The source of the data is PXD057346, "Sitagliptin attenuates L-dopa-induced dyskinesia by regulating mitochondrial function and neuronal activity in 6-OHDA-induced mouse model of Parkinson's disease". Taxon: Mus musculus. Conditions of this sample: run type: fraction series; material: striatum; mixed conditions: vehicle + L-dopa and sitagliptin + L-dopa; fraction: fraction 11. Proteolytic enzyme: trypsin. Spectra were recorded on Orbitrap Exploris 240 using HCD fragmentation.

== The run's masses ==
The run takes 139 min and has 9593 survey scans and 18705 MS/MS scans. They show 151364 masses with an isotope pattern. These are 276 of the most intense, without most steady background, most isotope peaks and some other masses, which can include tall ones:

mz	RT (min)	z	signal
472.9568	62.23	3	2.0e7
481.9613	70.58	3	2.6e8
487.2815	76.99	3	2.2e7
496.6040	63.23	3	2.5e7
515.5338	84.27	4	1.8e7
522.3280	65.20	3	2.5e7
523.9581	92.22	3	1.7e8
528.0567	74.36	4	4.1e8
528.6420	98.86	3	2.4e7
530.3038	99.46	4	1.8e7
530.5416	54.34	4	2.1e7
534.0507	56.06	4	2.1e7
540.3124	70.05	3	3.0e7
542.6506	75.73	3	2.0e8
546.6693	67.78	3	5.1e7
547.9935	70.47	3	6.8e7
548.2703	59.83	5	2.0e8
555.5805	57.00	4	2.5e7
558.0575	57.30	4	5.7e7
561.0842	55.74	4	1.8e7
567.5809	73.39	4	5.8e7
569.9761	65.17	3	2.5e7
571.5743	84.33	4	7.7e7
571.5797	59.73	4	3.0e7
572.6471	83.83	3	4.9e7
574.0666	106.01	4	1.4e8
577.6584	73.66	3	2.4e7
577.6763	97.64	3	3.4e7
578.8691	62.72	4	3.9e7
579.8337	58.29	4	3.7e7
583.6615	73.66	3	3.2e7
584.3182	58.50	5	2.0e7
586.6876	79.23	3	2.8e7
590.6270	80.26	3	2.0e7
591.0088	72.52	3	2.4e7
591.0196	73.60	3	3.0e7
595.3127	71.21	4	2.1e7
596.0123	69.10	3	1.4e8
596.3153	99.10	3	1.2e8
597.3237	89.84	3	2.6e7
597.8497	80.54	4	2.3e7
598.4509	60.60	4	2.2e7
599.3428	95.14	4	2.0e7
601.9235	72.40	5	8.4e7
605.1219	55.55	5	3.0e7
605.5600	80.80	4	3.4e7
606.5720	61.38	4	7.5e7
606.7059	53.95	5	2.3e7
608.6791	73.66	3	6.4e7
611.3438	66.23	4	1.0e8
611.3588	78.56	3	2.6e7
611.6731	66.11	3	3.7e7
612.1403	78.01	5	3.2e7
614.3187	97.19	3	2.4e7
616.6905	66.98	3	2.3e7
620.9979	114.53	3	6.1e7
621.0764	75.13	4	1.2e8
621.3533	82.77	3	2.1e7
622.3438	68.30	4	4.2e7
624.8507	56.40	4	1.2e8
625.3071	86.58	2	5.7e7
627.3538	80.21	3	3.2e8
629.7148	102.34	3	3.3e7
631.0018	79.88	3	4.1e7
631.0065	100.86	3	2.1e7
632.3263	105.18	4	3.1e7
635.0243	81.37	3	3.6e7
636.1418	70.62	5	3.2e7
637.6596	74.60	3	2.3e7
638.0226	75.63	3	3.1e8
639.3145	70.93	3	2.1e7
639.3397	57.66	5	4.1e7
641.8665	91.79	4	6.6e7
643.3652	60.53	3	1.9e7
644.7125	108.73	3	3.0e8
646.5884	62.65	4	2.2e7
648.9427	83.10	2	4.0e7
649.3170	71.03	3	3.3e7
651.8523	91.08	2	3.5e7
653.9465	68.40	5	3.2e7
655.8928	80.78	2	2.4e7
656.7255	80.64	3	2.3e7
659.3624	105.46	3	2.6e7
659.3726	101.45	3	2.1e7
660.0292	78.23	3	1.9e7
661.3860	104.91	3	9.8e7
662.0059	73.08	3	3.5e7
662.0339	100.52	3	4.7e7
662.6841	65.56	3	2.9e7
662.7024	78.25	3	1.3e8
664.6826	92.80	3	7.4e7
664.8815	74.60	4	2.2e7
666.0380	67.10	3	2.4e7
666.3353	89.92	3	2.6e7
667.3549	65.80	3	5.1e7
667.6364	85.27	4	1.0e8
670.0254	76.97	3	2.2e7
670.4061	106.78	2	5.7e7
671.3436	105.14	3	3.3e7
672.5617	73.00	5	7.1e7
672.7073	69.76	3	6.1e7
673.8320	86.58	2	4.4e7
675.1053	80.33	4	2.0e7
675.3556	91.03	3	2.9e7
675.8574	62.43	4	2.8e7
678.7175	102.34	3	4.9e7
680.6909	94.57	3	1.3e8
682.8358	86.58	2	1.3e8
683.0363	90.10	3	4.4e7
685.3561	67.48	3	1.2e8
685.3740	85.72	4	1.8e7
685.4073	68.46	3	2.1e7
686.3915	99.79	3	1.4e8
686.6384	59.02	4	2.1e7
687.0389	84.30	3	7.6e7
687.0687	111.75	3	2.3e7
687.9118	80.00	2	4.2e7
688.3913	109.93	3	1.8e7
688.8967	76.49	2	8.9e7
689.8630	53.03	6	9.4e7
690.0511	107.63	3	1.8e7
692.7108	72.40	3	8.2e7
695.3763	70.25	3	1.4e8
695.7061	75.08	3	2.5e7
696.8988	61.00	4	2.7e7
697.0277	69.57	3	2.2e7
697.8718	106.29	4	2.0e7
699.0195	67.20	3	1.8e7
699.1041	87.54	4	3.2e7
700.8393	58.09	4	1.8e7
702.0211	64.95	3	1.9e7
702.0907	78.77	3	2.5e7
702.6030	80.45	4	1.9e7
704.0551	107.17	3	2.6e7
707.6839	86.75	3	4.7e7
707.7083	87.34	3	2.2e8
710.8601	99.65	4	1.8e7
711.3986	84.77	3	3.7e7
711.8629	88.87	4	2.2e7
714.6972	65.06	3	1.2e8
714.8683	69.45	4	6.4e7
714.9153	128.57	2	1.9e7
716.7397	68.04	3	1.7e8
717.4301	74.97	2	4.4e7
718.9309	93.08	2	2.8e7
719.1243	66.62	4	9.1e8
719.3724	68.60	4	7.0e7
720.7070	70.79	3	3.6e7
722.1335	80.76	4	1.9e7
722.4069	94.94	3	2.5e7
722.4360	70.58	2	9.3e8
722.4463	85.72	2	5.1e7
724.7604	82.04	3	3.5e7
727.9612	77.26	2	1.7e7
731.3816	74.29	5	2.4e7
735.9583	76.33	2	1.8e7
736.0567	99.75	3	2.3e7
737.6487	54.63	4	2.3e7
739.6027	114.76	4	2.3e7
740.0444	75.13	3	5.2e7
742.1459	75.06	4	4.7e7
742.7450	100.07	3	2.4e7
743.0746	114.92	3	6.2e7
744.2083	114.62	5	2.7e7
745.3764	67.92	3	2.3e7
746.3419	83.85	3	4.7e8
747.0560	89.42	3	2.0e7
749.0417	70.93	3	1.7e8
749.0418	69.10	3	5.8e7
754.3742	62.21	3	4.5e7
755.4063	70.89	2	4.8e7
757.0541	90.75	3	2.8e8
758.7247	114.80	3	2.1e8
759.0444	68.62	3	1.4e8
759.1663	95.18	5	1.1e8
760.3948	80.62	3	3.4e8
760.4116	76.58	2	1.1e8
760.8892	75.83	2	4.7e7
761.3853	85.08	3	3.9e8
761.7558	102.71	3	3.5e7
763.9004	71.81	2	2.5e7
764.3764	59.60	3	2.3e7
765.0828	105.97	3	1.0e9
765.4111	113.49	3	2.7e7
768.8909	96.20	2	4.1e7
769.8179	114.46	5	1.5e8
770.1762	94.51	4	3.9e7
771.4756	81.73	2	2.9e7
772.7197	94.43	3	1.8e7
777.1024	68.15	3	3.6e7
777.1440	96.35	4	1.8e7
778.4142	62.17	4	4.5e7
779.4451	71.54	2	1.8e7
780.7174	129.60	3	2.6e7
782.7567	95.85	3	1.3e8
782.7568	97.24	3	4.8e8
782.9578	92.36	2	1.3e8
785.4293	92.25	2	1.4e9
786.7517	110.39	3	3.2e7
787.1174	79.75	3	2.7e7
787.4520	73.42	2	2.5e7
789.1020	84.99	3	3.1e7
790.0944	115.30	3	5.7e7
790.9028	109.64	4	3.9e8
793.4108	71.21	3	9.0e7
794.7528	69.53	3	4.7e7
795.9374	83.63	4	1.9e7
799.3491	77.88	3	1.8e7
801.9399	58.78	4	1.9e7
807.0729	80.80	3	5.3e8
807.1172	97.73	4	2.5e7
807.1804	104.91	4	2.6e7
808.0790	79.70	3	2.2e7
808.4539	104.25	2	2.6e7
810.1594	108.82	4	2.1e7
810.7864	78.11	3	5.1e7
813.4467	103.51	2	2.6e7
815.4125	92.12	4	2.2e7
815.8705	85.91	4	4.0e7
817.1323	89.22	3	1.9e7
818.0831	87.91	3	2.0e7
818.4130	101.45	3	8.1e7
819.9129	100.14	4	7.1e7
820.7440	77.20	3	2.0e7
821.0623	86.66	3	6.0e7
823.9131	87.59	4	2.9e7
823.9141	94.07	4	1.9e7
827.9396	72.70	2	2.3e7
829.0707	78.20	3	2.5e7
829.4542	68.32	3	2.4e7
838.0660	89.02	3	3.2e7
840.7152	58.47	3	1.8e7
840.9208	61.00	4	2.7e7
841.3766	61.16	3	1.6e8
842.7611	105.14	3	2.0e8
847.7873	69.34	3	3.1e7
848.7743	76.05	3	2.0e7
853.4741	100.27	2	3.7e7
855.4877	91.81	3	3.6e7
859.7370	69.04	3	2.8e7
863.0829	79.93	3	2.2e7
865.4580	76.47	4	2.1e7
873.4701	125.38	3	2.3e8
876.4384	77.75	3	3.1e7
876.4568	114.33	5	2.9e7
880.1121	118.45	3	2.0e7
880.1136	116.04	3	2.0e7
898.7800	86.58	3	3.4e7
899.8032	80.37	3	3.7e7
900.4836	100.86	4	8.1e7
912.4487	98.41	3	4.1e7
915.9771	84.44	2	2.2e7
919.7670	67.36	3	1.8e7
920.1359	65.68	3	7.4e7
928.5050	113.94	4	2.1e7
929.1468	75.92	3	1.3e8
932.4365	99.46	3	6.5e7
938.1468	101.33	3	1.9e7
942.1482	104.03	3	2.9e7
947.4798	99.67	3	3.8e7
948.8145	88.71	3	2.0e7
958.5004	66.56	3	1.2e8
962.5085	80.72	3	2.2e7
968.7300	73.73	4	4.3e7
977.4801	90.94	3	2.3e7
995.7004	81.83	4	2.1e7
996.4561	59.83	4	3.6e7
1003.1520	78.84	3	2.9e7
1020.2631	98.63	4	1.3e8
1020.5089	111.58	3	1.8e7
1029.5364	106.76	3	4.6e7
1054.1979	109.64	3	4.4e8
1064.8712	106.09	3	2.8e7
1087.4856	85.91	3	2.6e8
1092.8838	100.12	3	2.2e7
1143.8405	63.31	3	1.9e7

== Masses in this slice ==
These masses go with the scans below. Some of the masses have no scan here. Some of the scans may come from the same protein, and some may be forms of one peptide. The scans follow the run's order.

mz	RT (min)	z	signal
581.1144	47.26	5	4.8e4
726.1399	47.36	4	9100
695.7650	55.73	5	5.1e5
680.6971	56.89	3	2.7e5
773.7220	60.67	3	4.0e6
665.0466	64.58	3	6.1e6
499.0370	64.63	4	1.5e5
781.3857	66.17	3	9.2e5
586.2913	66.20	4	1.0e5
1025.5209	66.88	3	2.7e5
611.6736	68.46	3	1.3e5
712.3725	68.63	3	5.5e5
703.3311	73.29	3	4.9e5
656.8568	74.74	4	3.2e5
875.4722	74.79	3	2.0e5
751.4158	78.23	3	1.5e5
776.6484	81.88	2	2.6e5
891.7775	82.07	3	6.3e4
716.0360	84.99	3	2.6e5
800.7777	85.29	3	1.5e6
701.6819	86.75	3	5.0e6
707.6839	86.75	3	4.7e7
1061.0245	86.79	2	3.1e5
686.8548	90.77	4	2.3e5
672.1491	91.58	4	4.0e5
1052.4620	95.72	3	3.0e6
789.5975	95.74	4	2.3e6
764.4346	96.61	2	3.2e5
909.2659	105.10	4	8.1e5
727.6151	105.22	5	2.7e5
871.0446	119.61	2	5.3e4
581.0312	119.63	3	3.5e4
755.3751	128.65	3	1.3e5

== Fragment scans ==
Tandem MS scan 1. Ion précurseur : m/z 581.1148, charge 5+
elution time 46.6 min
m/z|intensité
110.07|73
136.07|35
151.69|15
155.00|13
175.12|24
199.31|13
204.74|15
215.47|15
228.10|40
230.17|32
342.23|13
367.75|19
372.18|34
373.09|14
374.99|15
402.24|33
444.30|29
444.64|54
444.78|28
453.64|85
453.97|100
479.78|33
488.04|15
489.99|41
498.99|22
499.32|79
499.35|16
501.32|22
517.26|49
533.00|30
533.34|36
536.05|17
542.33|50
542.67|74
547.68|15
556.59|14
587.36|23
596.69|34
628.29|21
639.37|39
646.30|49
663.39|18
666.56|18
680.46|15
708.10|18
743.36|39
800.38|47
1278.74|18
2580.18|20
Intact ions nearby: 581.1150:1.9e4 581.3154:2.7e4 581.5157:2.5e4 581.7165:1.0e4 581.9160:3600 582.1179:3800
Proposed peptide: [TMT6plex]-K[TMT6plex]FPGIK[TMT6plex]HEYQAN[Deamidated]GPEDLNR (probable, 85%)
Fragment assignments: 453.97 (b6^3 iso1); 453.64 (b6^3); 499.32 (b7^3); 542.67 (b8^3 iso1); 110.07 (imm. H); 542.33 (b8^3); 646.30 (y5); 517.26 (y4); 800.38 (y7); 639.37 (b10^3); 743.36 (y6); 136.07 (imm. Y); 372.18 (y6^2); 596.69 (b9^3); 402.24 (y3); 230.17 (tag ion); 444.78 (b4^2); 175.12 (y1); 501.32 (b5^2); 628.29 (y5-18); 367.75 (b2^2)

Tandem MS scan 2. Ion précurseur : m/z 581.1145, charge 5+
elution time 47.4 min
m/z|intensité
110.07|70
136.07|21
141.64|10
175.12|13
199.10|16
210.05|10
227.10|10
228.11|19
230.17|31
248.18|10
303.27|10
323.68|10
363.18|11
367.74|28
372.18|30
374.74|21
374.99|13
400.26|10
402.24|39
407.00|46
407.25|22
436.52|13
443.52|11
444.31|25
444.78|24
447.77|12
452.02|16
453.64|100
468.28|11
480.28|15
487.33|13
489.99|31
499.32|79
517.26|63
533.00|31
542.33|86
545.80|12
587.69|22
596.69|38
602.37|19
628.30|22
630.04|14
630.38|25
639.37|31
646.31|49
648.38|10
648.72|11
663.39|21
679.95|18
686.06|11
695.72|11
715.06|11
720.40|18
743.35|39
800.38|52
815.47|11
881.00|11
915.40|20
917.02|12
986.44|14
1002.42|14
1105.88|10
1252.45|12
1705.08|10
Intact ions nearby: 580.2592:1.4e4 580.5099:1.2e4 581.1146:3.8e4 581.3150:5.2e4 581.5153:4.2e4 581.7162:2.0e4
Same precursor as scan 1. Shared peaks include that scan's b10^3, y1, y3, y4, y5, y6, y6^2 and y7.
Proposed peptide: [TMT6plex]-K[TMT6plex]FPGIK[TMT6plex]HEYQAN[Deamidated]GPEDLNR (confident, 99%)
Fragment assignments: 453.64 (b6^3); 542.33 (b8^3); 499.32 (b7^3); 110.07 (imm. H); 517.26 (y4); 800.38 (y7); 646.31 (y5); 402.24 (y3); 743.35 (y6); 596.69 (b9^3); 639.37 (b10^3); 230.17 (tag ion); 372.18 (y6^2); 367.74 (b2^2); 444.78 (b4^2); 628.30 (y5-18); 136.07 (imm. Y); 915.40 (y8); 679.95 (b6^2); 720.40 (b13^3); 199.10 (int(PE-28)); 986.44 (y9); 175.12 (y1); 363.18 (y6-18^2); 227.10 (int(PE))

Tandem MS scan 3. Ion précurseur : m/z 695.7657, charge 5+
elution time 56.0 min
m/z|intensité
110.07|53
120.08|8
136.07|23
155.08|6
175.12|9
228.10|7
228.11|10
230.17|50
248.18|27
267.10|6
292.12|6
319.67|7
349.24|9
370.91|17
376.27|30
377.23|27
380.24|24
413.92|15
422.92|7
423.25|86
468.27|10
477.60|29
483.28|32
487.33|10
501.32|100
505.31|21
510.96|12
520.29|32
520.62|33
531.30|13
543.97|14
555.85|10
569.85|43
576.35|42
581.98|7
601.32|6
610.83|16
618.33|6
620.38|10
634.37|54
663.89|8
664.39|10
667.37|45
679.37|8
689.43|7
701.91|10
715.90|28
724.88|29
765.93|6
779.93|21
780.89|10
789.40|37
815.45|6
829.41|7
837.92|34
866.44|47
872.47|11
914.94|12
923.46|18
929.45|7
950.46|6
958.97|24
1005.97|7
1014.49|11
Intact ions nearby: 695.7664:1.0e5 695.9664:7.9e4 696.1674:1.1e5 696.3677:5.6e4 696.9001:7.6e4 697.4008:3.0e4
Proposed peptide: [TMT6plex]-FPGIK[TMT6plex]HEYQANGPEDLNRTC[Carbamidomethyl]IAEK[TMT6plex] (confident, 99%)
Fragment assignments: 501.32 (b5^2); 423.25 (b7^3); 634.37 (b7^2); 110.07 (imm. H); 230.17 (tag ion); 866.44 (y13^2); 667.37 (y9^2); 569.85 (b6^2); 576.35 (y3); 789.40 (y11^2); 837.92 (y12^2); 520.62 (b9^3 iso1); 520.29 (b9^3); 376.27 (y1); 477.60 (b8^3); 724.88 (y10^2); 715.90 (b8^2); 377.23 (b1); 380.24 (b6^3); 958.97 (y15^2); 136.07 (imm. Y); 779.93 (b9^2); 505.31 (y2); 923.46 (y14^2); 610.83 (y8^2); 543.97 (b10^3); 531.30 (b3); 914.94 (y14-17^2); 1014.49 (y16-17^2); 872.47 (b11^2); 780.89 (y11-17^2); 349.24 (a1); 120.08 (imm. F); 581.98 (b11^3); 929.45 (b20^3); 689.43 (y4); 829.41 (y12-17^2); 815.45 (b10^2); 950.46 (y15-17^2); 155.08 (int(PG)); 267.10 (int(HE)); 292.12 (int(YQ))

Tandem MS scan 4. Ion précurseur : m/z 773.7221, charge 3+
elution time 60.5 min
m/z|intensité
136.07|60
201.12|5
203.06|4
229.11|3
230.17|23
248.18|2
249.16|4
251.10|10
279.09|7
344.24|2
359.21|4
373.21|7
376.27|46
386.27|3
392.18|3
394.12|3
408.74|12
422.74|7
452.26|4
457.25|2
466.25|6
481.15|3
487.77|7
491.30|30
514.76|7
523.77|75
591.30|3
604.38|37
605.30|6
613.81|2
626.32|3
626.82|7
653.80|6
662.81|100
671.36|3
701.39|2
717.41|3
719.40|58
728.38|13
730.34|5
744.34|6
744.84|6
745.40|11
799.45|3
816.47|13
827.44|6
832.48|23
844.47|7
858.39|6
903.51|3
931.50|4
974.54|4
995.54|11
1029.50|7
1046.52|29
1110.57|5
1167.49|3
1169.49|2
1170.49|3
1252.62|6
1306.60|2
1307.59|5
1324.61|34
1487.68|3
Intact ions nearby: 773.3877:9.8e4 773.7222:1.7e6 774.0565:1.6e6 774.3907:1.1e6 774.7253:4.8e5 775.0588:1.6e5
Proposed peptide: [TMT6plex]-RASGSGVSDYDYLDLDK[TMT6plex] (confident, 99%)
Fragment assignments: 662.81 (b11^2); 523.77 (b9^2); 136.07 (imm. Y); 719.40 (y4); 376.27 (y1); 604.38 (y3); 1324.61 (b11); 491.30 (y2); 1046.52 (b9); 832.48 (y5); 230.17 (tag ion); 816.47 (a7); 728.38 (b6-17); 995.54 (y6); 745.40 (b6); 251.10 (int(DY-28)); 422.74 (b7^2); 1029.50 (b9-17); 279.09 (int(DY)); 373.21 (b6^2); 514.76 (b9-18^2); 844.47 (b7); 605.30 (b10^2); 653.80 (b11-18^2); 858.39 (b14^2); 827.44 (b7-17); 744.84 (b12^2 iso1); 744.34 (b12^2); 466.25 (b8^2); 1110.57 (y7); 1307.59 (b11-17); 201.12 (int(LD-28)); 203.06 (int(SD)); 931.50 (b8); 671.36 (b5-17); 481.15 (int(SDYD)); 903.51 (a8); 392.18 (int(DYL)); 394.12 (int(DYD)); 1487.68 (b12); 386.27 (b1); 717.41 (a6); 229.11 (int(LD)); 1306.60 (b11-18); 701.39 (y4-18); 457.25 (b8-18^2)

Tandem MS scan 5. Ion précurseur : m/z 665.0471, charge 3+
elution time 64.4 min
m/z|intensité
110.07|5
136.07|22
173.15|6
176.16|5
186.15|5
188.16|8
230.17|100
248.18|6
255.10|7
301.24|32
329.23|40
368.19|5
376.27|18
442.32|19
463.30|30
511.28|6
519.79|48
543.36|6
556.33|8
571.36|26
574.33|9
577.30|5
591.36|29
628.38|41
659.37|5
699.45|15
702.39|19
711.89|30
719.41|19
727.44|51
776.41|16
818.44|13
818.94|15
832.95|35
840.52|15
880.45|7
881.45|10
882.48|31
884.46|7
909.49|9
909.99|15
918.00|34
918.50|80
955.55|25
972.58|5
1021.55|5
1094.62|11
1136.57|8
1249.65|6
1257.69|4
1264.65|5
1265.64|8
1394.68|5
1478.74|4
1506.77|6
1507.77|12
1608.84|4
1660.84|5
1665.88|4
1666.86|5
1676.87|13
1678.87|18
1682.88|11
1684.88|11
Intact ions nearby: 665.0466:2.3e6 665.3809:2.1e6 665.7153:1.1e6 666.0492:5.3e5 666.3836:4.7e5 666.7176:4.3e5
Proposed peptide: [TMT6plex]-VLEGVIDRYQQSK[TMT6plex] (confident, 99%)
Fragment assignments: 230.17 (tag ion); 727.44 (b5); 519.79 (y6^2); 628.38 (b4); 329.23 (b1); 832.95 (y12^2); 301.24 (a1); 882.48 (y5); 463.30 (y2); 711.89 (y10^2); 591.36 (y3); 571.36 (b3); 955.55 (b7); 136.07 (imm. Y); 442.32 (b2); 719.41 (y4); 702.39 (y4-17); 376.27 (y1); 776.41 (y11^2); 840.52 (b6); 699.45 (a5); 1094.62 (b8-17); 574.33 (y3-17); 556.33 (b8^2); 1136.57 (y7-17); 543.36 (a3); 1249.65 (y8-17); 511.28 (y6-17^2); 1021.55 (y6-17); 577.30 (y7^2); 659.37 (prec-17^3); 1257.69 (b9-17)

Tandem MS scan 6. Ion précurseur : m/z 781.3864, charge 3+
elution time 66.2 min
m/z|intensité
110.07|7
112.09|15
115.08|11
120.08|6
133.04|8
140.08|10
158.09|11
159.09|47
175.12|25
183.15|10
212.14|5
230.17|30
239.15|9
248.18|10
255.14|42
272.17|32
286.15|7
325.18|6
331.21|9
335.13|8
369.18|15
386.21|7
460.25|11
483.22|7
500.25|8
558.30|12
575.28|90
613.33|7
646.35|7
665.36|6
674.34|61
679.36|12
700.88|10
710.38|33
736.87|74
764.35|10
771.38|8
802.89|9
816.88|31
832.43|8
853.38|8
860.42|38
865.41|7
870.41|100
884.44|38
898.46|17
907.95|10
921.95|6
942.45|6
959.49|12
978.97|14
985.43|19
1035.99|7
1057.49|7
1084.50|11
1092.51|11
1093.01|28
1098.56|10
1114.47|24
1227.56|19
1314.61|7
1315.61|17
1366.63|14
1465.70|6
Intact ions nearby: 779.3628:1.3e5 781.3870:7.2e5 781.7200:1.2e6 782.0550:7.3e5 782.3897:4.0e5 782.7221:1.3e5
Proposed peptide: [TMT6plex]-TEDVWVRIEDC[Carbamidomethyl]PINNPR (confident, 99%)
Fragment assignments: 870.41 (y7); 575.28 (b3); 736.87 (b10^2); 674.34 (b4); 159.09 (imm. W); 255.14 (y2-17); 860.42 (b5); 884.44 (y14^2); 710.38 (y6); 272.17 (y2); 816.88 (b11^2); 230.17 (tag ion); 175.12 (y1); 1114.47 (y9); 1227.56 (y10); 985.43 (y8); 112.09 (imm. R-17); 369.18 (y3-17); 1366.63 (y11-17); 978.97 (b14^2); 679.36 (b9^2); 959.49 (b6); 558.30 (b7^2); 460.25 (b2); 158.09 (y1-17); 1098.56 (b7-17); 331.21 (b1); 853.38 (y7-17); 832.43 (a5); 133.04 (imm. C(cam)); 500.25 (y4); 386.21 (y3); 483.22 (y4-17); 865.41 (b12^2); 1035.99 (b15^2); 613.33 (y5); 286.15 (int(VW)); 646.35 (a4); 921.95 (b13^2); 325.18 (int(PIN)); 1465.70 (y12-17)

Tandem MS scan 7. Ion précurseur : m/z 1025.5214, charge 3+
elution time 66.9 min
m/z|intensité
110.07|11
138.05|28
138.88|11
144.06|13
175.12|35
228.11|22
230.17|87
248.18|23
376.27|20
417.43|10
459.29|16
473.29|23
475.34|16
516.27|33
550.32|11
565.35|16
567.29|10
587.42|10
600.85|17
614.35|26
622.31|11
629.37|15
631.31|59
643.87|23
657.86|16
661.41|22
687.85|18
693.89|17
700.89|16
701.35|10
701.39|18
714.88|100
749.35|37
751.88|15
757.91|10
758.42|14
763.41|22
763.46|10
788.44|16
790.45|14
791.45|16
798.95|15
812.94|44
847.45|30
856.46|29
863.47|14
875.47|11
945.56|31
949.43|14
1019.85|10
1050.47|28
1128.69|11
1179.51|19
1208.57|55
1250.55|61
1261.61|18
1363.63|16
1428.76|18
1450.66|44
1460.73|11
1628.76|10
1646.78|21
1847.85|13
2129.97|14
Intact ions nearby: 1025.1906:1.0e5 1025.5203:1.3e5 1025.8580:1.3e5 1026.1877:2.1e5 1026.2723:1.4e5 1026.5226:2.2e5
Proposed peptide: [TMT6plex]-GTEAK[TMT6plex]PGQSNPVSIAETAETC[Carbamidomethyl]IAER (confident, 99%)
Fragment assignments: 714.88 (b10^2); 230.17 (tag ion); 1250.55 (y11); 812.94 (b12^2); 1450.66 (y13); 749.35 (y6); 175.12 (y1); 945.56 (b5); 847.45 (b13-18^2); 856.46 (b13^2); 1050.47 (y9); 614.35 (b8^2); 473.29 (b5^2); 763.41 (b11^2); 1646.78 (y15); 1179.51 (y10); 1428.76 (b10); 657.86 (b9^2); 1363.63 (y12); 2129.97 (y20); 949.43 (y8); 1847.85 (y17); 550.32 (b7^2); 1628.76 (y15-18); 1019.85 (prec-17^3)

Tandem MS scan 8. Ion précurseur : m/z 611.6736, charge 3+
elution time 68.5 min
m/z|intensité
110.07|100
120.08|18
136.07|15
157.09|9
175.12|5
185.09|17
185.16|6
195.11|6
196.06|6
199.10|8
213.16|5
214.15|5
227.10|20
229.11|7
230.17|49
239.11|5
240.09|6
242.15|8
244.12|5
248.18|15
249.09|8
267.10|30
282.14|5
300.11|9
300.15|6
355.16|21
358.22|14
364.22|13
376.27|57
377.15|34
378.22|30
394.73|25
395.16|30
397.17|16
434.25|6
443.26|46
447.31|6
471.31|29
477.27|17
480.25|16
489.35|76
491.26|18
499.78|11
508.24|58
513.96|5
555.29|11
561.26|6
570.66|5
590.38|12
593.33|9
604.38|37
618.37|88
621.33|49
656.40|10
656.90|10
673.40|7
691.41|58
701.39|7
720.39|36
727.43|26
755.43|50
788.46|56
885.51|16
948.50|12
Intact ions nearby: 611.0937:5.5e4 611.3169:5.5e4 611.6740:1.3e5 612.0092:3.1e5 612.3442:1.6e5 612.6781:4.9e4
Proposed peptide: none found

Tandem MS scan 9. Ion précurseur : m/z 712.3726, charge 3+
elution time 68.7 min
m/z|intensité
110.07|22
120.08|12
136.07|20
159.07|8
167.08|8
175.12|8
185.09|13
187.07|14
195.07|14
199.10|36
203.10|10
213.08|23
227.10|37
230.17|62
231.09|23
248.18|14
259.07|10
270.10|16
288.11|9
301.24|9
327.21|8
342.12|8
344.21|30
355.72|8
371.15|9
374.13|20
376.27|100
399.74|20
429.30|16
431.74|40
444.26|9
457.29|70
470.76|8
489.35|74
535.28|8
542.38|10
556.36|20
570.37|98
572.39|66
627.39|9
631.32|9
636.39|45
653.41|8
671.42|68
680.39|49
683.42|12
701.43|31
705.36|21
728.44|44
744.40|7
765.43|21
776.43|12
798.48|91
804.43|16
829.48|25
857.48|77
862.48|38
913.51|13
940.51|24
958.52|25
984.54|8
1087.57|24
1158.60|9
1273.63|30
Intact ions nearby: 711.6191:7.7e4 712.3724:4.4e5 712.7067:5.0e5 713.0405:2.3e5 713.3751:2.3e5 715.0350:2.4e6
Proposed peptide: [TMT6plex]-NLLTGETEADPEM[Oxidation]IK[TMT6plex] (confident, 99%)
Fragment assignments: 376.27 (y1); 570.37 (b3); 798.48 (y5-64); 857.48 (b6); 489.35 (y2); 457.29 (b2); 671.42 (b4); 572.39 (y3-64); 230.17 (tag ion); 636.39 (y3); 728.44 (b5); 431.74 (y5^2); 862.48 (y5); 227.10 (int(PE)); 199.10 (int(PE-28)); 701.43 (y4-64); 344.21 (b1); 1273.63 (b10); 829.48 (a6); 958.52 (b7); 940.51 (b7-18); 1087.57 (b8); 213.08 (int(DP)); 231.09 (int(ET)); 765.43 (y4); 399.74 (y5-64^2); 374.13 (int(PEM[Oxidation])); 270.10 (int(TGE-18)); 429.30 (a2); 187.07 (int(GE)); 185.09 (int(DP-28)); 913.51 (y6-64); 542.38 (a3); 203.10 (int(ET-28)); 1158.60 (b9); 288.11 (int(TGE)); 653.41 (b4-18); 984.54 (y7-64); 159.07 (int(TG)); 342.12 (int(DPE))

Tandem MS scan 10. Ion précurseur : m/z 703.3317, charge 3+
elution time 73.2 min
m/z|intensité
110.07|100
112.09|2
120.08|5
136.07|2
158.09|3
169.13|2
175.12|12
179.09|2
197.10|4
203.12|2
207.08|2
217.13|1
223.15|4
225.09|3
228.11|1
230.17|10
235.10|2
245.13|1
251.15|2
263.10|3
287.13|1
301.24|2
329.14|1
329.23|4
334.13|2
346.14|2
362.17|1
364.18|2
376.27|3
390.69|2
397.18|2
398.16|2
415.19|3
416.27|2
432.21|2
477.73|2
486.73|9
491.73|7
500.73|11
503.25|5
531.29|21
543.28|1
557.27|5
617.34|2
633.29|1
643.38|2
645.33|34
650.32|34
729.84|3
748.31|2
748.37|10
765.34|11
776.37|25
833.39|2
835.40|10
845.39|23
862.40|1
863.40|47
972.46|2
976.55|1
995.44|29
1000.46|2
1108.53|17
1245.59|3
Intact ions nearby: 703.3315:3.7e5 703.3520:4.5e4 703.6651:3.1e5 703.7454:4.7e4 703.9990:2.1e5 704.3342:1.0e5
Proposed peptide: [TMT6plex]-VSDNMSHLMVDFAQER (confident, 99%)
Fragment assignments: 110.07 (imm. H); 863.40 (b6); 645.33 (b4); 650.32 (y5); 995.44 (y8); 776.37 (b5); 845.39 (b6-18); 531.29 (b3); 1108.53 (y9); 175.12 (y1); 500.73 (b7^2); 765.34 (y6); 835.40 (a6); 230.17 (tag ion); 748.37 (a5); 491.73 (b7-18^2); 120.08 (imm. F); 557.27 (b8^2); 503.25 (y4); 197.10 (int(SH-28)); 329.23 (b1); 223.15 (int(HL-28)); 225.09 (int(SH)); 729.84 (b11^2); 158.09 (y1-17); 263.10 (int(DF)); 1245.59 (y10); 415.19 (y3-17); 617.34 (a4); 251.15 (int(HL)); 207.08 (int(SH-18)); 301.24 (a1); 346.14 (int(MVD)); 416.27 (b2); 748.31 (y6-17); 1000.46 (b7); 432.21 (y3); 112.09 (imm. R-17); 972.46 (a7); 235.10 (int(DF-28)); 334.13 (int(DFA)); 245.13 (int(LM)); 633.29 (y5-17); 287.13 (y2-17); 362.17 (int(VDF)); 329.14 (int(AQE)); 217.13 (int(LM-28))

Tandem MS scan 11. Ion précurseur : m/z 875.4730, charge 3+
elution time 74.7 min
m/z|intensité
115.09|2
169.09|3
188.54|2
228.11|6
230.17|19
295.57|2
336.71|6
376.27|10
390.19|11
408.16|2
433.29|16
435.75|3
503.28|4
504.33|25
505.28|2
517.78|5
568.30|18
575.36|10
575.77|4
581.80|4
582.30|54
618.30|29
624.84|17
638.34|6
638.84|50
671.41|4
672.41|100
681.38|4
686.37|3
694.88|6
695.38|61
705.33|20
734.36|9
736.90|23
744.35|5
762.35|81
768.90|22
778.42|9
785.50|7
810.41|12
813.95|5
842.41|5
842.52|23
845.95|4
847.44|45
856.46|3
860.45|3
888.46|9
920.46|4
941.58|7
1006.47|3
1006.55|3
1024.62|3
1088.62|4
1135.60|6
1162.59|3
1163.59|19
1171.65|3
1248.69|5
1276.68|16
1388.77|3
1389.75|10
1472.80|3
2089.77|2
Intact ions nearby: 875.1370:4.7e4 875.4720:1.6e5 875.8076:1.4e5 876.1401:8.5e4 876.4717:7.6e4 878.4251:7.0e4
Proposed peptide: [TMT6plex]-SK[TMT6plex]AEC[Carbamidomethyl]EILM[Oxidation]M[Oxidation]VGLPAAGK[TMT6plex] (confident, 99%)
Fragment assignments: 672.41 (y5); 695.38 (b8^2); 582.30 (b6^2); 638.84 (b7^2); 504.33 (y3); 842.52 (y7); 768.90 (b9^2); 230.17 (tag ion); 1163.59 (b6); 1276.68 (b7); 433.29 (y2); 575.36 (y4); 1389.75 (b8); 376.27 (y1); 941.58 (y8); 785.50 (y6); 336.71 (y5^2); 1135.60 (a6); 517.78 (b5^2); 1248.69 (a7); 842.41 (b10^2); 920.46 (b12^2); 1088.62 (y9); 169.09 (int(PA)); 686.37 (b8-18^2); 1171.65 (y10-64); 1024.62 (y9-64); 1472.80 (b9-64); 408.16 (int(LM[Oxidation]M[Oxidation]))

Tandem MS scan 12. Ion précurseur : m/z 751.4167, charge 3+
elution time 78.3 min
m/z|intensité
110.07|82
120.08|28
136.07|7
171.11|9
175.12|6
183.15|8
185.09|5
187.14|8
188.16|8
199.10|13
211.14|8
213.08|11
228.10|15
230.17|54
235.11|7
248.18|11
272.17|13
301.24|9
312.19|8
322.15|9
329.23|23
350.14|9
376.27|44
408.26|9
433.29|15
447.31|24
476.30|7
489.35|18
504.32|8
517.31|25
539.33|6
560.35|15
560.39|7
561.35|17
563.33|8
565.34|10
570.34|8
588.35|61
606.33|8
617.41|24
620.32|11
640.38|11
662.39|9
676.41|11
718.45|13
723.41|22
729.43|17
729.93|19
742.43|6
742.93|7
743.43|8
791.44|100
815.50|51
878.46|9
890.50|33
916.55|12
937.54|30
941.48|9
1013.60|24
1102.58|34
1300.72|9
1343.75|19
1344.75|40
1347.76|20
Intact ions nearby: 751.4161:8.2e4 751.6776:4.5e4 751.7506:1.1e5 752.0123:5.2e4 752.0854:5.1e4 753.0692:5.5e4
Proposed peptide: [TMT6plex]-VFSLDVPDHPTPTGLAK[TMT6plex] (confident, 99%)
Fragment assignments: 791.44 (b5); 110.07 (imm. H); 230.17 (tag ion); 815.50 (y6); 376.27 (y1); 1102.58 (b8); 890.50 (b6); 120.08 (imm. F); 617.41 (y4); 1013.60 (y8); 447.31 (y2); 329.23 (b1); 718.45 (y5); 199.10 (int(PT)); 916.55 (y7); 620.32 (b9^2); 213.08 (int(PD)); 676.41 (b4); 350.14 (int(PDH)); 171.11 (int(GL)); 408.26 (y6^2); 301.24 (a1); 563.33 (b3); 560.39 (y3); 235.11 (int(HP)); 476.30 (b2); 185.09 (int(PD-28))

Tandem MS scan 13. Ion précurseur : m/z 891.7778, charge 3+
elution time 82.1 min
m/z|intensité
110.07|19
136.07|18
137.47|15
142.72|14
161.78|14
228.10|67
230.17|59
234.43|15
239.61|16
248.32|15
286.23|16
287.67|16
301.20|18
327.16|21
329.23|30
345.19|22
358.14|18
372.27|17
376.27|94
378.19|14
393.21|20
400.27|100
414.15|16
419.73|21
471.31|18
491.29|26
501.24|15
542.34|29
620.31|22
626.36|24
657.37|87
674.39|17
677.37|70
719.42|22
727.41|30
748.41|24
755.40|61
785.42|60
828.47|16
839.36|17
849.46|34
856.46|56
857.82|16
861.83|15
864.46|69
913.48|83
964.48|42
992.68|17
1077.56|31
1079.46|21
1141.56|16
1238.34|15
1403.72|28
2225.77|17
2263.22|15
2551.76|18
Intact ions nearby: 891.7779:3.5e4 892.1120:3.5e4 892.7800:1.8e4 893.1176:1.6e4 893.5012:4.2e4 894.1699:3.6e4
Proposed peptide: [TMT6plex]-AVAADQAGPMEPTQLDTAWDK[TMT6plex] (confident, 99%)
Fragment assignments: 400.27 (b2); 376.27 (y1); 657.37 (b5); 913.48 (b8); 677.37 (y3); 785.42 (b6); 230.17 (tag ion); 856.46 (b7); 964.48 (y6); 849.46 (y5); 1077.56 (y7); 542.34 (b4); 1403.72 (y10); 491.29 (y2); 748.41 (y4); 327.16 (int(PTQ)); 471.31 (b3); 358.14 (int(PME)); 301.20 (b1); 372.27 (a2); 1141.56 (b10); 828.47 (a7)

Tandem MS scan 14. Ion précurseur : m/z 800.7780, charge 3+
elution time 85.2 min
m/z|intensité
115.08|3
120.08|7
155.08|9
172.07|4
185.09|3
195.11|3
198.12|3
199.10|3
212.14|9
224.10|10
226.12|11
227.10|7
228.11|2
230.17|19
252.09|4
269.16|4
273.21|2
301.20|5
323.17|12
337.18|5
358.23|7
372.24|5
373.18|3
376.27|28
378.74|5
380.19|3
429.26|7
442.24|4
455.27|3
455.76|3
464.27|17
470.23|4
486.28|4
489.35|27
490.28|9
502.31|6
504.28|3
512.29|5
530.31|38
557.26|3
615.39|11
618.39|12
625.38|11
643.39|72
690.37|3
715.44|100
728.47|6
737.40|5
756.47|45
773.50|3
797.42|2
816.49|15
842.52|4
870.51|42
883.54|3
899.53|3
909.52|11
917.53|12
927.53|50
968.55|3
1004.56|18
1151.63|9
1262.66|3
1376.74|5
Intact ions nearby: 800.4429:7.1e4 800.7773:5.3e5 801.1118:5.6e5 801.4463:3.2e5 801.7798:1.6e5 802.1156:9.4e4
Proposed peptide: [TMT6plex]-AAGTLLNGPPQFSTTPEIK[TMT6plex] (confident, 99%)
Fragment assignments: 715.44 (y4); 643.39 (b5); 927.53 (b8); 756.47 (b6); 870.51 (b7); 530.31 (b4); 376.27 (y1); 489.35 (y2); 230.17 (tag ion); 1004.56 (y7); 816.49 (y5); 917.53 (y6); 618.39 (y3); 323.17 (int(PPQ)); 226.12 (int(PQ)); 909.52 (b8-18); 615.39 (a5); 625.38 (b5-18); 155.08 (int(GP)); 1151.63 (y8); 429.26 (b3); 227.10 (int(PE)); 120.08 (imm. F); 358.23 (y4^2); 728.47 (a6); 502.31 (a4); 512.29 (b4-18); 301.20 (b1); 1376.74 (y10); 372.24 (b2); 737.40 (y11^2); 842.52 (a7); 470.23 (int(PPQF)); 172.07 (int(NG)); 373.18 (int(PQF)); 899.53 (y6-18); 380.19 (int(GPPQ)); 195.11 (int(PP)); 199.10 (int(TP)); 1262.66 (y9-17); 557.26 (int(PPQFS)); 198.12 (int(PQ-28)); 273.21 (a1)

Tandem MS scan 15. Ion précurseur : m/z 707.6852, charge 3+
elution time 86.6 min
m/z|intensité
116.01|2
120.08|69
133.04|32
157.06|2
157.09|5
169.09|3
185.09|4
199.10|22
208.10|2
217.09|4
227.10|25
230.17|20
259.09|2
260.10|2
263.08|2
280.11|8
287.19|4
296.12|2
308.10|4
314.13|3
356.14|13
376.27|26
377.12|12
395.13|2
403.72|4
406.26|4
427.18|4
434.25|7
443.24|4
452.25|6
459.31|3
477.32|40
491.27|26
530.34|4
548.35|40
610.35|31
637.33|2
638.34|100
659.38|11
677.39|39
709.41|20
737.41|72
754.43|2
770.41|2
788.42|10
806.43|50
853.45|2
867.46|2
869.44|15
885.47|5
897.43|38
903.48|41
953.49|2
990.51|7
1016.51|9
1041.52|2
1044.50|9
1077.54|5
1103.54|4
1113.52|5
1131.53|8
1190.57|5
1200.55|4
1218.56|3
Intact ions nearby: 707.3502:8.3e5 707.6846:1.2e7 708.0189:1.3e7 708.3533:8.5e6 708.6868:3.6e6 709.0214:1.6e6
Proposed peptide: [TMT6plex]-GFGFVC[Carbamidomethyl]FSSPEEATK[TMT6plex] (confident, 99%)
Fragment assignments: 638.34 (b4); 737.41 (b5); 120.08 (imm. F); 806.43 (y5); 903.48 (y6); 477.32 (y2); 548.35 (y3); 677.39 (y4); 897.43 (b6); 133.04 (imm. C(cam)); 610.35 (a4); 376.27 (y1); 491.27 (b3); 227.10 (int(PE)); 199.10 (int(PE-28)); 230.17 (tag ion); 709.41 (a5); 869.44 (a6); 356.14 (int(PEE)); 377.12 (int(C[Carbamidomethyl]FS-18)); 659.38 (y4-18); 788.42 (y5-18); 1016.51 (a7); 1044.50 (b7); 280.11 (int(C[Carbamidomethyl]F-28)); 1131.53 (b8); 434.25 (b2); 990.51 (y7); 452.25 (y6^2); 1077.54 (y8); 1113.52 (b8-18); 1190.57 (a9); 885.47 (y6-18); 157.09 (int(SP-28)); 530.34 (y3-18); 1200.55 (b9-18); 185.09 (int(SP)); 1103.54 (a8); 308.10 (int(C[Carbamidomethyl]F)); 443.24 (y6-18^2); 287.19 (b1); 406.26 (a2); 427.18 (int(PEEA)); 403.72 (y5^2); 1218.56 (b9); 314.13 (int(SPE)); 459.31 (y2-18); 395.13 (int(C[Carbamidomethyl]FS)); 259.09 (int(EE)); 260.10 (int(VC[Carbamidomethyl])); 296.12 (int(SPE-18))

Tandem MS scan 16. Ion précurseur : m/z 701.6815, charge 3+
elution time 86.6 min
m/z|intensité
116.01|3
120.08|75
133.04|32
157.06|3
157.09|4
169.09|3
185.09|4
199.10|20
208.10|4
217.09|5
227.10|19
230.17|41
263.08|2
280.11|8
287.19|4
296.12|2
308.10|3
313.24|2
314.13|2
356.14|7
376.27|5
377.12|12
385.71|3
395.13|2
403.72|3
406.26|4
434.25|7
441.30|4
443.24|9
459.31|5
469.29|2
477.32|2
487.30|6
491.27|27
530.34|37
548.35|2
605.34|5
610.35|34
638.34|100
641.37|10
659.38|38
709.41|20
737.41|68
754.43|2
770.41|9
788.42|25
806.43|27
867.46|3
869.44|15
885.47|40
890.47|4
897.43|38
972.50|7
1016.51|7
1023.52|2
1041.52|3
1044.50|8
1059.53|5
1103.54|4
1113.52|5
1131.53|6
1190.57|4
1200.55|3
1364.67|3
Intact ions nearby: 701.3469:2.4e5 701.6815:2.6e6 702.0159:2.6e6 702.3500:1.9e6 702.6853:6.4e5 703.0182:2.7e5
Proposed peptide: not identified

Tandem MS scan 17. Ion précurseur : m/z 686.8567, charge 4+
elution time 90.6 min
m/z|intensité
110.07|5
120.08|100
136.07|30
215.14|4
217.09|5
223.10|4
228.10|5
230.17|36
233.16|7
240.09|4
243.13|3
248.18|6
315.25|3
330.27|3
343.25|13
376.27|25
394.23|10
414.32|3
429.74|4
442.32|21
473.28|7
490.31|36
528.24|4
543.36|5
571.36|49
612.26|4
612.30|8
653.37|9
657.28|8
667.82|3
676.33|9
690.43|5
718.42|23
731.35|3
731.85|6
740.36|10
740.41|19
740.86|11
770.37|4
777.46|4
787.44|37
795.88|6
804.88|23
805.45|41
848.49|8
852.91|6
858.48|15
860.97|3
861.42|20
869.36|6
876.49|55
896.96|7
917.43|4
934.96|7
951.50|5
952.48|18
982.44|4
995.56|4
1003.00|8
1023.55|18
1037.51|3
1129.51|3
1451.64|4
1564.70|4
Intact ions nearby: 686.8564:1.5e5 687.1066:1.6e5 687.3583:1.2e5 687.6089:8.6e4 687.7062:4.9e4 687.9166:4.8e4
Proposed peptide: [TMT6plex]-LVEFSAFLEQQRDPDSYNK[TMT6plex] (confident, 99%)
Fragment assignments: 120.08 (imm. F); 876.49 (b6); 571.36 (b3); 805.45 (b5); 787.44 (b5-18); 230.17 (tag ion); 490.31 (y2); 136.07 (imm. Y); 376.27 (y1); 804.88 (y11^2); 718.42 (b4); 442.32 (b2); 861.42 (y12^2); 740.41 (y4); 952.48 (y6); 1023.55 (b7); 858.48 (b6-18); 343.25 (b1); 740.86 (y10^2 iso1); 740.36 (y10^2); 676.33 (y9^2); 653.37 (y3); 612.30 (y8^2); 1003.00 (b15^2); 848.49 (a6); 473.28 (y2-17); 934.96 (y13^2); 896.96 (b13^2); 795.88 (y11-18^2); 731.85 (y10-17^2); 852.91 (y12-17^2); 690.43 (a4); 543.36 (a3); 528.24 (int(QQRD)); 995.56 (a7); 777.46 (a5); 215.14 (int(LE-28)); 667.82 (y9-17^2); 731.35 (y10-18^2); 414.32 (a2); 315.25 (a1); 1037.51 (b16-18^2); 243.13 (int(LE))

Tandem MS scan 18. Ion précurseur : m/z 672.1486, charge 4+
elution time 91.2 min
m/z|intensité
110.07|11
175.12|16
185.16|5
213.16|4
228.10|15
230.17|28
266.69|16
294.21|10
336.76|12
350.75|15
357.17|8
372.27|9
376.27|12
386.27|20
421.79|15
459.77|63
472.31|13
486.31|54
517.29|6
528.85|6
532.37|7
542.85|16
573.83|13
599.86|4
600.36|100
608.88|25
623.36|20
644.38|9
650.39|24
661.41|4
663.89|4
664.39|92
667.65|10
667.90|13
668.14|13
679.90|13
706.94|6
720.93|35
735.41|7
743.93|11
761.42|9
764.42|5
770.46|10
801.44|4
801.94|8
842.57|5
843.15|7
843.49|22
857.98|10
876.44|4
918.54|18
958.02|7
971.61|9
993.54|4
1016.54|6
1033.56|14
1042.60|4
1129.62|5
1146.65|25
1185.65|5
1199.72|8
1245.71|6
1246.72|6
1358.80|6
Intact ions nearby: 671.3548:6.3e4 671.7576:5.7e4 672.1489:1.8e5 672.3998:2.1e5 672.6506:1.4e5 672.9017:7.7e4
Proposed peptide: [TMT6plex]-K[TMT6plex]LAAELDQLVIDSAVEK[TMT6plex]R (confident, 99%)
Fragment assignments: 600.36 (b7^2); 664.39 (b8^2); 459.77 (y6^2); 486.31 (b5^2); 720.93 (b9^2); 230.17 (tag ion); 1146.65 (y8); 386.27 (b3^2); 623.36 (y9^2); 918.54 (y6); 542.85 (b6^2); 175.12 (y1); 266.69 (y2^2); 421.79 (b4^2); 350.75 (b2^2); 1033.56 (y7); 679.90 (y10^2); 573.83 (y8^2); 668.14 (prec-17^4 iso1); 667.90 (prec-17^4); 743.93 (y11^2); 857.98 (y13^2); 770.46 (b10^2); 294.21 (b1^2); 667.65 (prec-18^4); 644.38 (y3-17); 971.61 (b5); 1199.72 (b7); 801.94 (y12^2 iso1); 357.17 (int(LDQ)); 735.41 (y11-17^2); 958.02 (y15^2); 532.37 (y2); 1246.72 (y9 iso1); 517.29 (y7^2); 1245.71 (y9); 1358.80 (y10); 1016.54 (y7-17); 842.57 (b4); 185.16 (int(LV-28)); 1129.62 (y8-17); 801.44 (y12^2); 213.16 (int(LV)); 993.54 (y16^2); 661.41 (y3)

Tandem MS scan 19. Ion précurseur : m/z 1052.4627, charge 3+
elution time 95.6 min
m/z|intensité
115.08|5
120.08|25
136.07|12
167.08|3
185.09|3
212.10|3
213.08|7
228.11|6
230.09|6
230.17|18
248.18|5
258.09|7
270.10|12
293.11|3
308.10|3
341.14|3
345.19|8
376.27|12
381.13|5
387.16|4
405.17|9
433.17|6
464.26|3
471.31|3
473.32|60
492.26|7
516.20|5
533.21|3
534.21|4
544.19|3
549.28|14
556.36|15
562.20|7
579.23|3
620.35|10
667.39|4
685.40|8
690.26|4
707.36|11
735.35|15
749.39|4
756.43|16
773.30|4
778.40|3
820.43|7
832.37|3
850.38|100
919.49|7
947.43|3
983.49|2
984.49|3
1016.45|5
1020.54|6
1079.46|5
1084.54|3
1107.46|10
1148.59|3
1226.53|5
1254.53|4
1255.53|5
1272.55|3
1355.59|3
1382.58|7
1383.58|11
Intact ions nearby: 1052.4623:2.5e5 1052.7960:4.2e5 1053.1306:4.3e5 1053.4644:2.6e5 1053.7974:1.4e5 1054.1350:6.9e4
Proposed peptide: [TMT6plex]-DFGWDPC[Carbamidomethyl]FQPDGYEQTYAEM[Oxidation]PK[TMT6plex] (confident, 99%)
Fragment assignments: 850.38 (b5); 473.32 (y2); 120.08 (imm. F); 230.17 (tag ion); 756.43 (y5-64); 556.36 (y3-64); 735.35 (b4); 549.28 (b3); 270.10 (int(PDG)); 136.07 (imm. Y); 376.27 (y1); 1383.58 (b9 iso1); 707.36 (a4); 620.35 (y3); 1107.46 (b7); 685.40 (y4-64); 345.19 (b1); 562.20 (int(PDGYE)); 258.09 (int(PC[Carbamidomethyl])); 213.08 (int(DP)); 820.43 (y5); 1382.58 (b9); 492.26 (b2); 919.49 (y6-64); 1020.54 (y7-64); 433.17 (int(PDGY)); 230.09 (int(PC[Carbamidomethyl]-28)); 1079.46 (a7); 1016.45 (y15-17^2); 1255.53 (b8 iso1); 1226.53 (a8); 690.26 (int(PDGYEQ)); 1254.53 (b8); 749.39 (y4); 341.14 (int(QPD)); 533.21 (int(PC[Carbamidomethyl]FQ)); 947.43 (b6); 185.09 (int(DP-28)); 293.11 (int(YE)); 832.37 (b5-18); 1148.59 (y8-64); 1084.54 (y7); 984.49 (y6 iso1); 308.10 (int(C[Carbamidomethyl]F)); 464.26 (a2); 983.49 (y6)

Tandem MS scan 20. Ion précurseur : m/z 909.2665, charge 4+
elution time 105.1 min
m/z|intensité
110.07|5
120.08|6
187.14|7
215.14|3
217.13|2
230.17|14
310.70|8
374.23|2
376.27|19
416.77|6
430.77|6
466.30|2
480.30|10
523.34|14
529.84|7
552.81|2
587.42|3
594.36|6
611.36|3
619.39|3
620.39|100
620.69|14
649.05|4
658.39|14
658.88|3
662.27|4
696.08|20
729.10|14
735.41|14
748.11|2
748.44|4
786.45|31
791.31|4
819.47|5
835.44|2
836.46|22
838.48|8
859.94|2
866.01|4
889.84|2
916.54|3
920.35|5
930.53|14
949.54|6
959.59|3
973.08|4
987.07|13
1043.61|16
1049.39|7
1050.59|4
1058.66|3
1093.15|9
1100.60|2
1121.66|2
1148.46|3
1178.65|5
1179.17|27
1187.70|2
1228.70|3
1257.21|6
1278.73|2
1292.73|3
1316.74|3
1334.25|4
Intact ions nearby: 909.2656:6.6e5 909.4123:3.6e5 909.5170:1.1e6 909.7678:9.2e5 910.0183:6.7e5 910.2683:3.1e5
Proposed peptide: [TMT6plex]-K[TMT6plex]C[Carbamidomethyl]IVVEEGK[TMT6plex]EILVGDVGATITDPFK[TMT6plex] (confident, 99%)
Fragment assignments: 620.39 (y3); 786.45 (b15^3); 1179.17 (b15^2); 836.46 (y5); 696.08 (b12^3); 376.27 (y1); 1043.61 (b12^2); 230.17 (tag ion); 658.39 (b11^3); 729.10 (b13^3); 523.34 (y2); 735.41 (y4); 930.53 (b10^2); 620.69 (b10^3); 987.07 (b11^2); 480.30 (b4^2); 1093.15 (b13^2); 838.48 (b17^3); 310.70 (y3^2); 187.14 (int(TI-28)); 529.84 (b5^2); 430.77 (b3^2); 1257.21 (b17^2); 120.08 (imm. F); 594.36 (b6^2); 949.54 (y6); 819.47 (b16^3); 1334.25 (b19-18^2); 1050.59 (y7); 748.44 (b14^3 iso1); 866.01 (b9^2); 1058.66 (b5); 658.88 (b7^2); 587.42 (b1); 1292.73 (b18^2); 1228.70 (b16^2); 215.14 (int(TI)); 959.59 (b4); 1316.74 (b7); 748.11 (b14^3); 1121.66 (b14^2); 374.23 (b2^2); 1187.70 (b6)

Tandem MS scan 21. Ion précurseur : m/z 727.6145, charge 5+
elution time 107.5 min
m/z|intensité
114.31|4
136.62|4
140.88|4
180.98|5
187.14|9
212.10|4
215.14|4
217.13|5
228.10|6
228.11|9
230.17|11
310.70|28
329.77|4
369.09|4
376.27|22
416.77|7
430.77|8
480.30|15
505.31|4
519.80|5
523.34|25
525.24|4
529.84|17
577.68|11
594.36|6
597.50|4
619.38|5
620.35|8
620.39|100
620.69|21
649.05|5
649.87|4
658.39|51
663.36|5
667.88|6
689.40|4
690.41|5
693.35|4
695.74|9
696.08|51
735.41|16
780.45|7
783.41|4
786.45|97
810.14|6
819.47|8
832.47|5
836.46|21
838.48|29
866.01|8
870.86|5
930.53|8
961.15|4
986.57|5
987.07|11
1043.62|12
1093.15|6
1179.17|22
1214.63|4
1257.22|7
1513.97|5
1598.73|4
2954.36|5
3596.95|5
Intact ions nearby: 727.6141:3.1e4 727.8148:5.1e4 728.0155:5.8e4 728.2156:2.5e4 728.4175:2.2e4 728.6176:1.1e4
Same neutral mass as scan 20, in a different charge state, but 2 min later. Recurring here: that scan's b17^2, b17^3, y1, y2, y3, y3^2, y4 and y5.
Proposed peptide: [TMT6plex]-K[TMT6plex]C[Carbamidomethyl]IVVEEGK[TMT6plex]EILVGDVGATITDPFK[TMT6plex] (confident, 99%)
Fragment assignments: 620.39 (y3); 786.45 (b15^3); 696.08 (b12^3); 658.39 (b11^3); 838.48 (b17^3); 310.70 (y3^2); 523.34 (y2); 376.27 (y1); 1179.17 (b15^2); 620.69 (b10^3); 836.46 (y5); 529.84 (b5^2); 735.41 (y4); 480.30 (b4^2); 1043.62 (b12^2); 987.07 (b11^2); 230.17 (tag ion); 577.68 (b9^3); 187.14 (int(TI-28)); 930.53 (b10^2); 819.47 (b16^3); 866.01 (b9^2); 430.77 (b3^2); 1257.22 (b17^2); 594.36 (b6^2); 1093.15 (b13^2); 215.14 (int(TI)); 649.87 (b7-18^2)

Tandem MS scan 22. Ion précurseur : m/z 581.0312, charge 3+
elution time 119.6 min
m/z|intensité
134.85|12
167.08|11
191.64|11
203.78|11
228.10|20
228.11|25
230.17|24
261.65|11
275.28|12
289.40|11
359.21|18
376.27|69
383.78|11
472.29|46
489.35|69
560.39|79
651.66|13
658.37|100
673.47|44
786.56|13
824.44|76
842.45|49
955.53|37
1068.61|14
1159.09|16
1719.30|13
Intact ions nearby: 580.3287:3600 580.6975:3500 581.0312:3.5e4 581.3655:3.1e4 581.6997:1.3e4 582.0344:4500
Proposed peptide: [TMT6plex]-EIWPSLLLALK[TMT6plex] (confident, 99%)
Fragment assignments: 658.37 (b3); 560.39 (y3); 824.44 (b5-18); 376.27 (y1); 489.35 (y2); 842.45 (b5); 472.29 (b2); 673.47 (y4); 955.53 (b6); 230.17 (tag ion); 359.21 (b1); 1068.61 (b7); 786.56 (y5)

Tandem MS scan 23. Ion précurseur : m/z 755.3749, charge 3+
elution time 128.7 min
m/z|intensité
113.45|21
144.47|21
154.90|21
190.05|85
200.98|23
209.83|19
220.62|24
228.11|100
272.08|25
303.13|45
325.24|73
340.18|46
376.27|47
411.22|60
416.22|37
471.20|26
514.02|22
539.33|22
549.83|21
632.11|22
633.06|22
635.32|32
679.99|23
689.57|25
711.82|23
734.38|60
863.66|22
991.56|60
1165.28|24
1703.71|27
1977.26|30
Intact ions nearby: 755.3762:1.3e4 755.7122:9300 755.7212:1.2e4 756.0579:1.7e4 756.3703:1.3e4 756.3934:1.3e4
Proposed peptide: [Acetyl]-M[Oxidation]LLLADM[Oxidation]DVVNQLVAGGQFR (probable, 90%)
Fragment assignments: 190.05 (b1); 734.38 (y7); 303.13 (b2); 416.22 (b3); 635.32 (y6)

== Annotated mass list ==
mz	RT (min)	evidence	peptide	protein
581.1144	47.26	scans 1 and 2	[TMT6plex]-K[TMT6plex]FPGIK[TMT6plex]HEYQAN[Deamidated]GPEDLNR	Dstn
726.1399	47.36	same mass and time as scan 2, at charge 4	[TMT6plex]-K[TMT6plex]FPGIK[TMT6plex]HEYQAN[Deamidated]GPEDLNR	Dstn
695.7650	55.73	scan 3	[TMT6plex]-FPGIK[TMT6plex]HEYQANGPEDLNRTC[Carbamidomethyl]IAEK[TMT6plex]	Dstn
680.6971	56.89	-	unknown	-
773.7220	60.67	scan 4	[TMT6plex]-RASGSGVSDYDYLDLDK[TMT6plex]	Trim9
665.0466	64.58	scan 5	[TMT6plex]-VLEGVIDRYQQSK[TMT6plex]	Trim9
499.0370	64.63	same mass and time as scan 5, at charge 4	[TMT6plex]-VLEGVIDRYQQSK[TMT6plex]	Trim9
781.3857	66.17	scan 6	[TMT6plex]-TEDVWVRIEDC[Carbamidomethyl]PINNPR	Apc
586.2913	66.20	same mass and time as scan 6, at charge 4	[TMT6plex]-TEDVWVRIEDC[Carbamidomethyl]PINNPR	Apc
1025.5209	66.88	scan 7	[TMT6plex]-GTEAK[TMT6plex]PGQSNPVSIAETAETC[Carbamidomethyl]IAER	Apc
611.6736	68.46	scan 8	unknown	-
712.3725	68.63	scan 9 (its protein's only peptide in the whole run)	[TMT6plex]-NLLTGETEADPEM[Oxidation]IK[TMT6plex]	Clptm1 (rests on one peptide)
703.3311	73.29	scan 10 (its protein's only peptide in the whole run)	[TMT6plex]-VSDNMSHLMVDFAQER	Fsd1 (rests on one peptide)
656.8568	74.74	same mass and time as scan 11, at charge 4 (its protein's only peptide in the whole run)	[TMT6plex]-SK[TMT6plex]AEC[Carbamidomethyl]EILM[Oxidation]M[Oxidation]VGLPAAGK[TMT6plex]	Hnrnpul1 (rests on one peptide)
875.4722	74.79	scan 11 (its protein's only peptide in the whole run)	[TMT6plex]-SK[TMT6plex]AEC[Carbamidomethyl]EILM[Oxidation]M[Oxidation]VGLPAAGK[TMT6plex]	Hnrnpul1 (rests on one peptide)
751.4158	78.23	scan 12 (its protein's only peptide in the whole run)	[TMT6plex]-VFSLDVPDHPTPTGLAK[TMT6plex]	Elfn2 (rests on one peptide)
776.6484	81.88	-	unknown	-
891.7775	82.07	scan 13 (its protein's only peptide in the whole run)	[TMT6plex]-AVAADQAGPMEPTQLDTAWDK[TMT6plex]	Snx11 (rests on one peptide)
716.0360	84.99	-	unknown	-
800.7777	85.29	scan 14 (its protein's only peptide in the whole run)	[TMT6plex]-AAGTLLNGPPQFSTTPEIK[TMT6plex]	Cnot3 (rests on one peptide)
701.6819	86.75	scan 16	unknown	-
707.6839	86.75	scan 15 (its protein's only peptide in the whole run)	[TMT6plex]-GFGFVC[Carbamidomethyl]FSSPEEATK[TMT6plex]	Pabpc1 (or a close relative) (rests on one peptide)
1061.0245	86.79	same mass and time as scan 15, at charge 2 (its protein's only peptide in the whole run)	[TMT6plex]-GFGFVC[Carbamidomethyl]FSSPEEATK[TMT6plex]	Pabpc1 (or a close relative) (rests on one peptide)
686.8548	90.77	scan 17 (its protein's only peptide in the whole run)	[TMT6plex]-LVEFSAFLEQQRDPDSYNK[TMT6plex]	Tead1 (rests on one peptide)
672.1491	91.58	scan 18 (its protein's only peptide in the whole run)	[TMT6plex]-K[TMT6plex]LAAELDQLVIDSAVEK[TMT6plex]R	Acap3 (rests on one peptide)
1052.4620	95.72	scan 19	[TMT6plex]-DFGWDPC[Carbamidomethyl]FQPDGYEQTYAEM[Oxidation]PK[TMT6plex]	Itpa
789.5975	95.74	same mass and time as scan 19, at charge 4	[TMT6plex]-DFGWDPC[Carbamidomethyl]FQPDGYEQTYAEM[Oxidation]PK[TMT6plex]	Itpa
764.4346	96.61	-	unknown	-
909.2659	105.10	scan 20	[TMT6plex]-K[TMT6plex]C[Carbamidomethyl]IVVEEGK[TMT6plex]EILVGDVGATITDPFK[TMT6plex]	Dstn
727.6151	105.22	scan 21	[TMT6plex]-K[TMT6plex]C[Carbamidomethyl]IVVEEGK[TMT6plex]EILVGDVGATITDPFK[TMT6plex]	Dstn
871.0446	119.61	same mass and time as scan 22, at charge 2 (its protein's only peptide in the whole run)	[TMT6plex]-EIWPSLLLALK[TMT6plex]	Toe1 (rests on one peptide)
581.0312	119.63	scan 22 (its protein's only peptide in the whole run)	[TMT6plex]-EIWPSLLLALK[TMT6plex]	Toe1 (rests on one peptide)
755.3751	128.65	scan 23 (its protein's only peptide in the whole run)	[Acetyl]-M[Oxidation]LLLADM[Oxidation]DVVNQLVAGGQFR	Syp (rests on one peptide)

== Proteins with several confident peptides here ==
- Scans 1, 2, 3, 20 and 21: 3 peptides of Destrin (Dstn, Q9R0P5). These scans cover residues 45-69 and 127-151 of its 165 residues.
- Scans 4 and 5: 2 peptides of E3 ubiquitin-protein ligase TRIM9 (Trim9, Q8C7M3). These scans cover residues 51-67 and 150-162 of its 817 residues.
- Scans 6 and 7: 2 peptides of Adenomatous polyposis coli protein (Apc, Q61315). These scans cover residues 2654-2670 and 2737-2761 of its 2845 residues.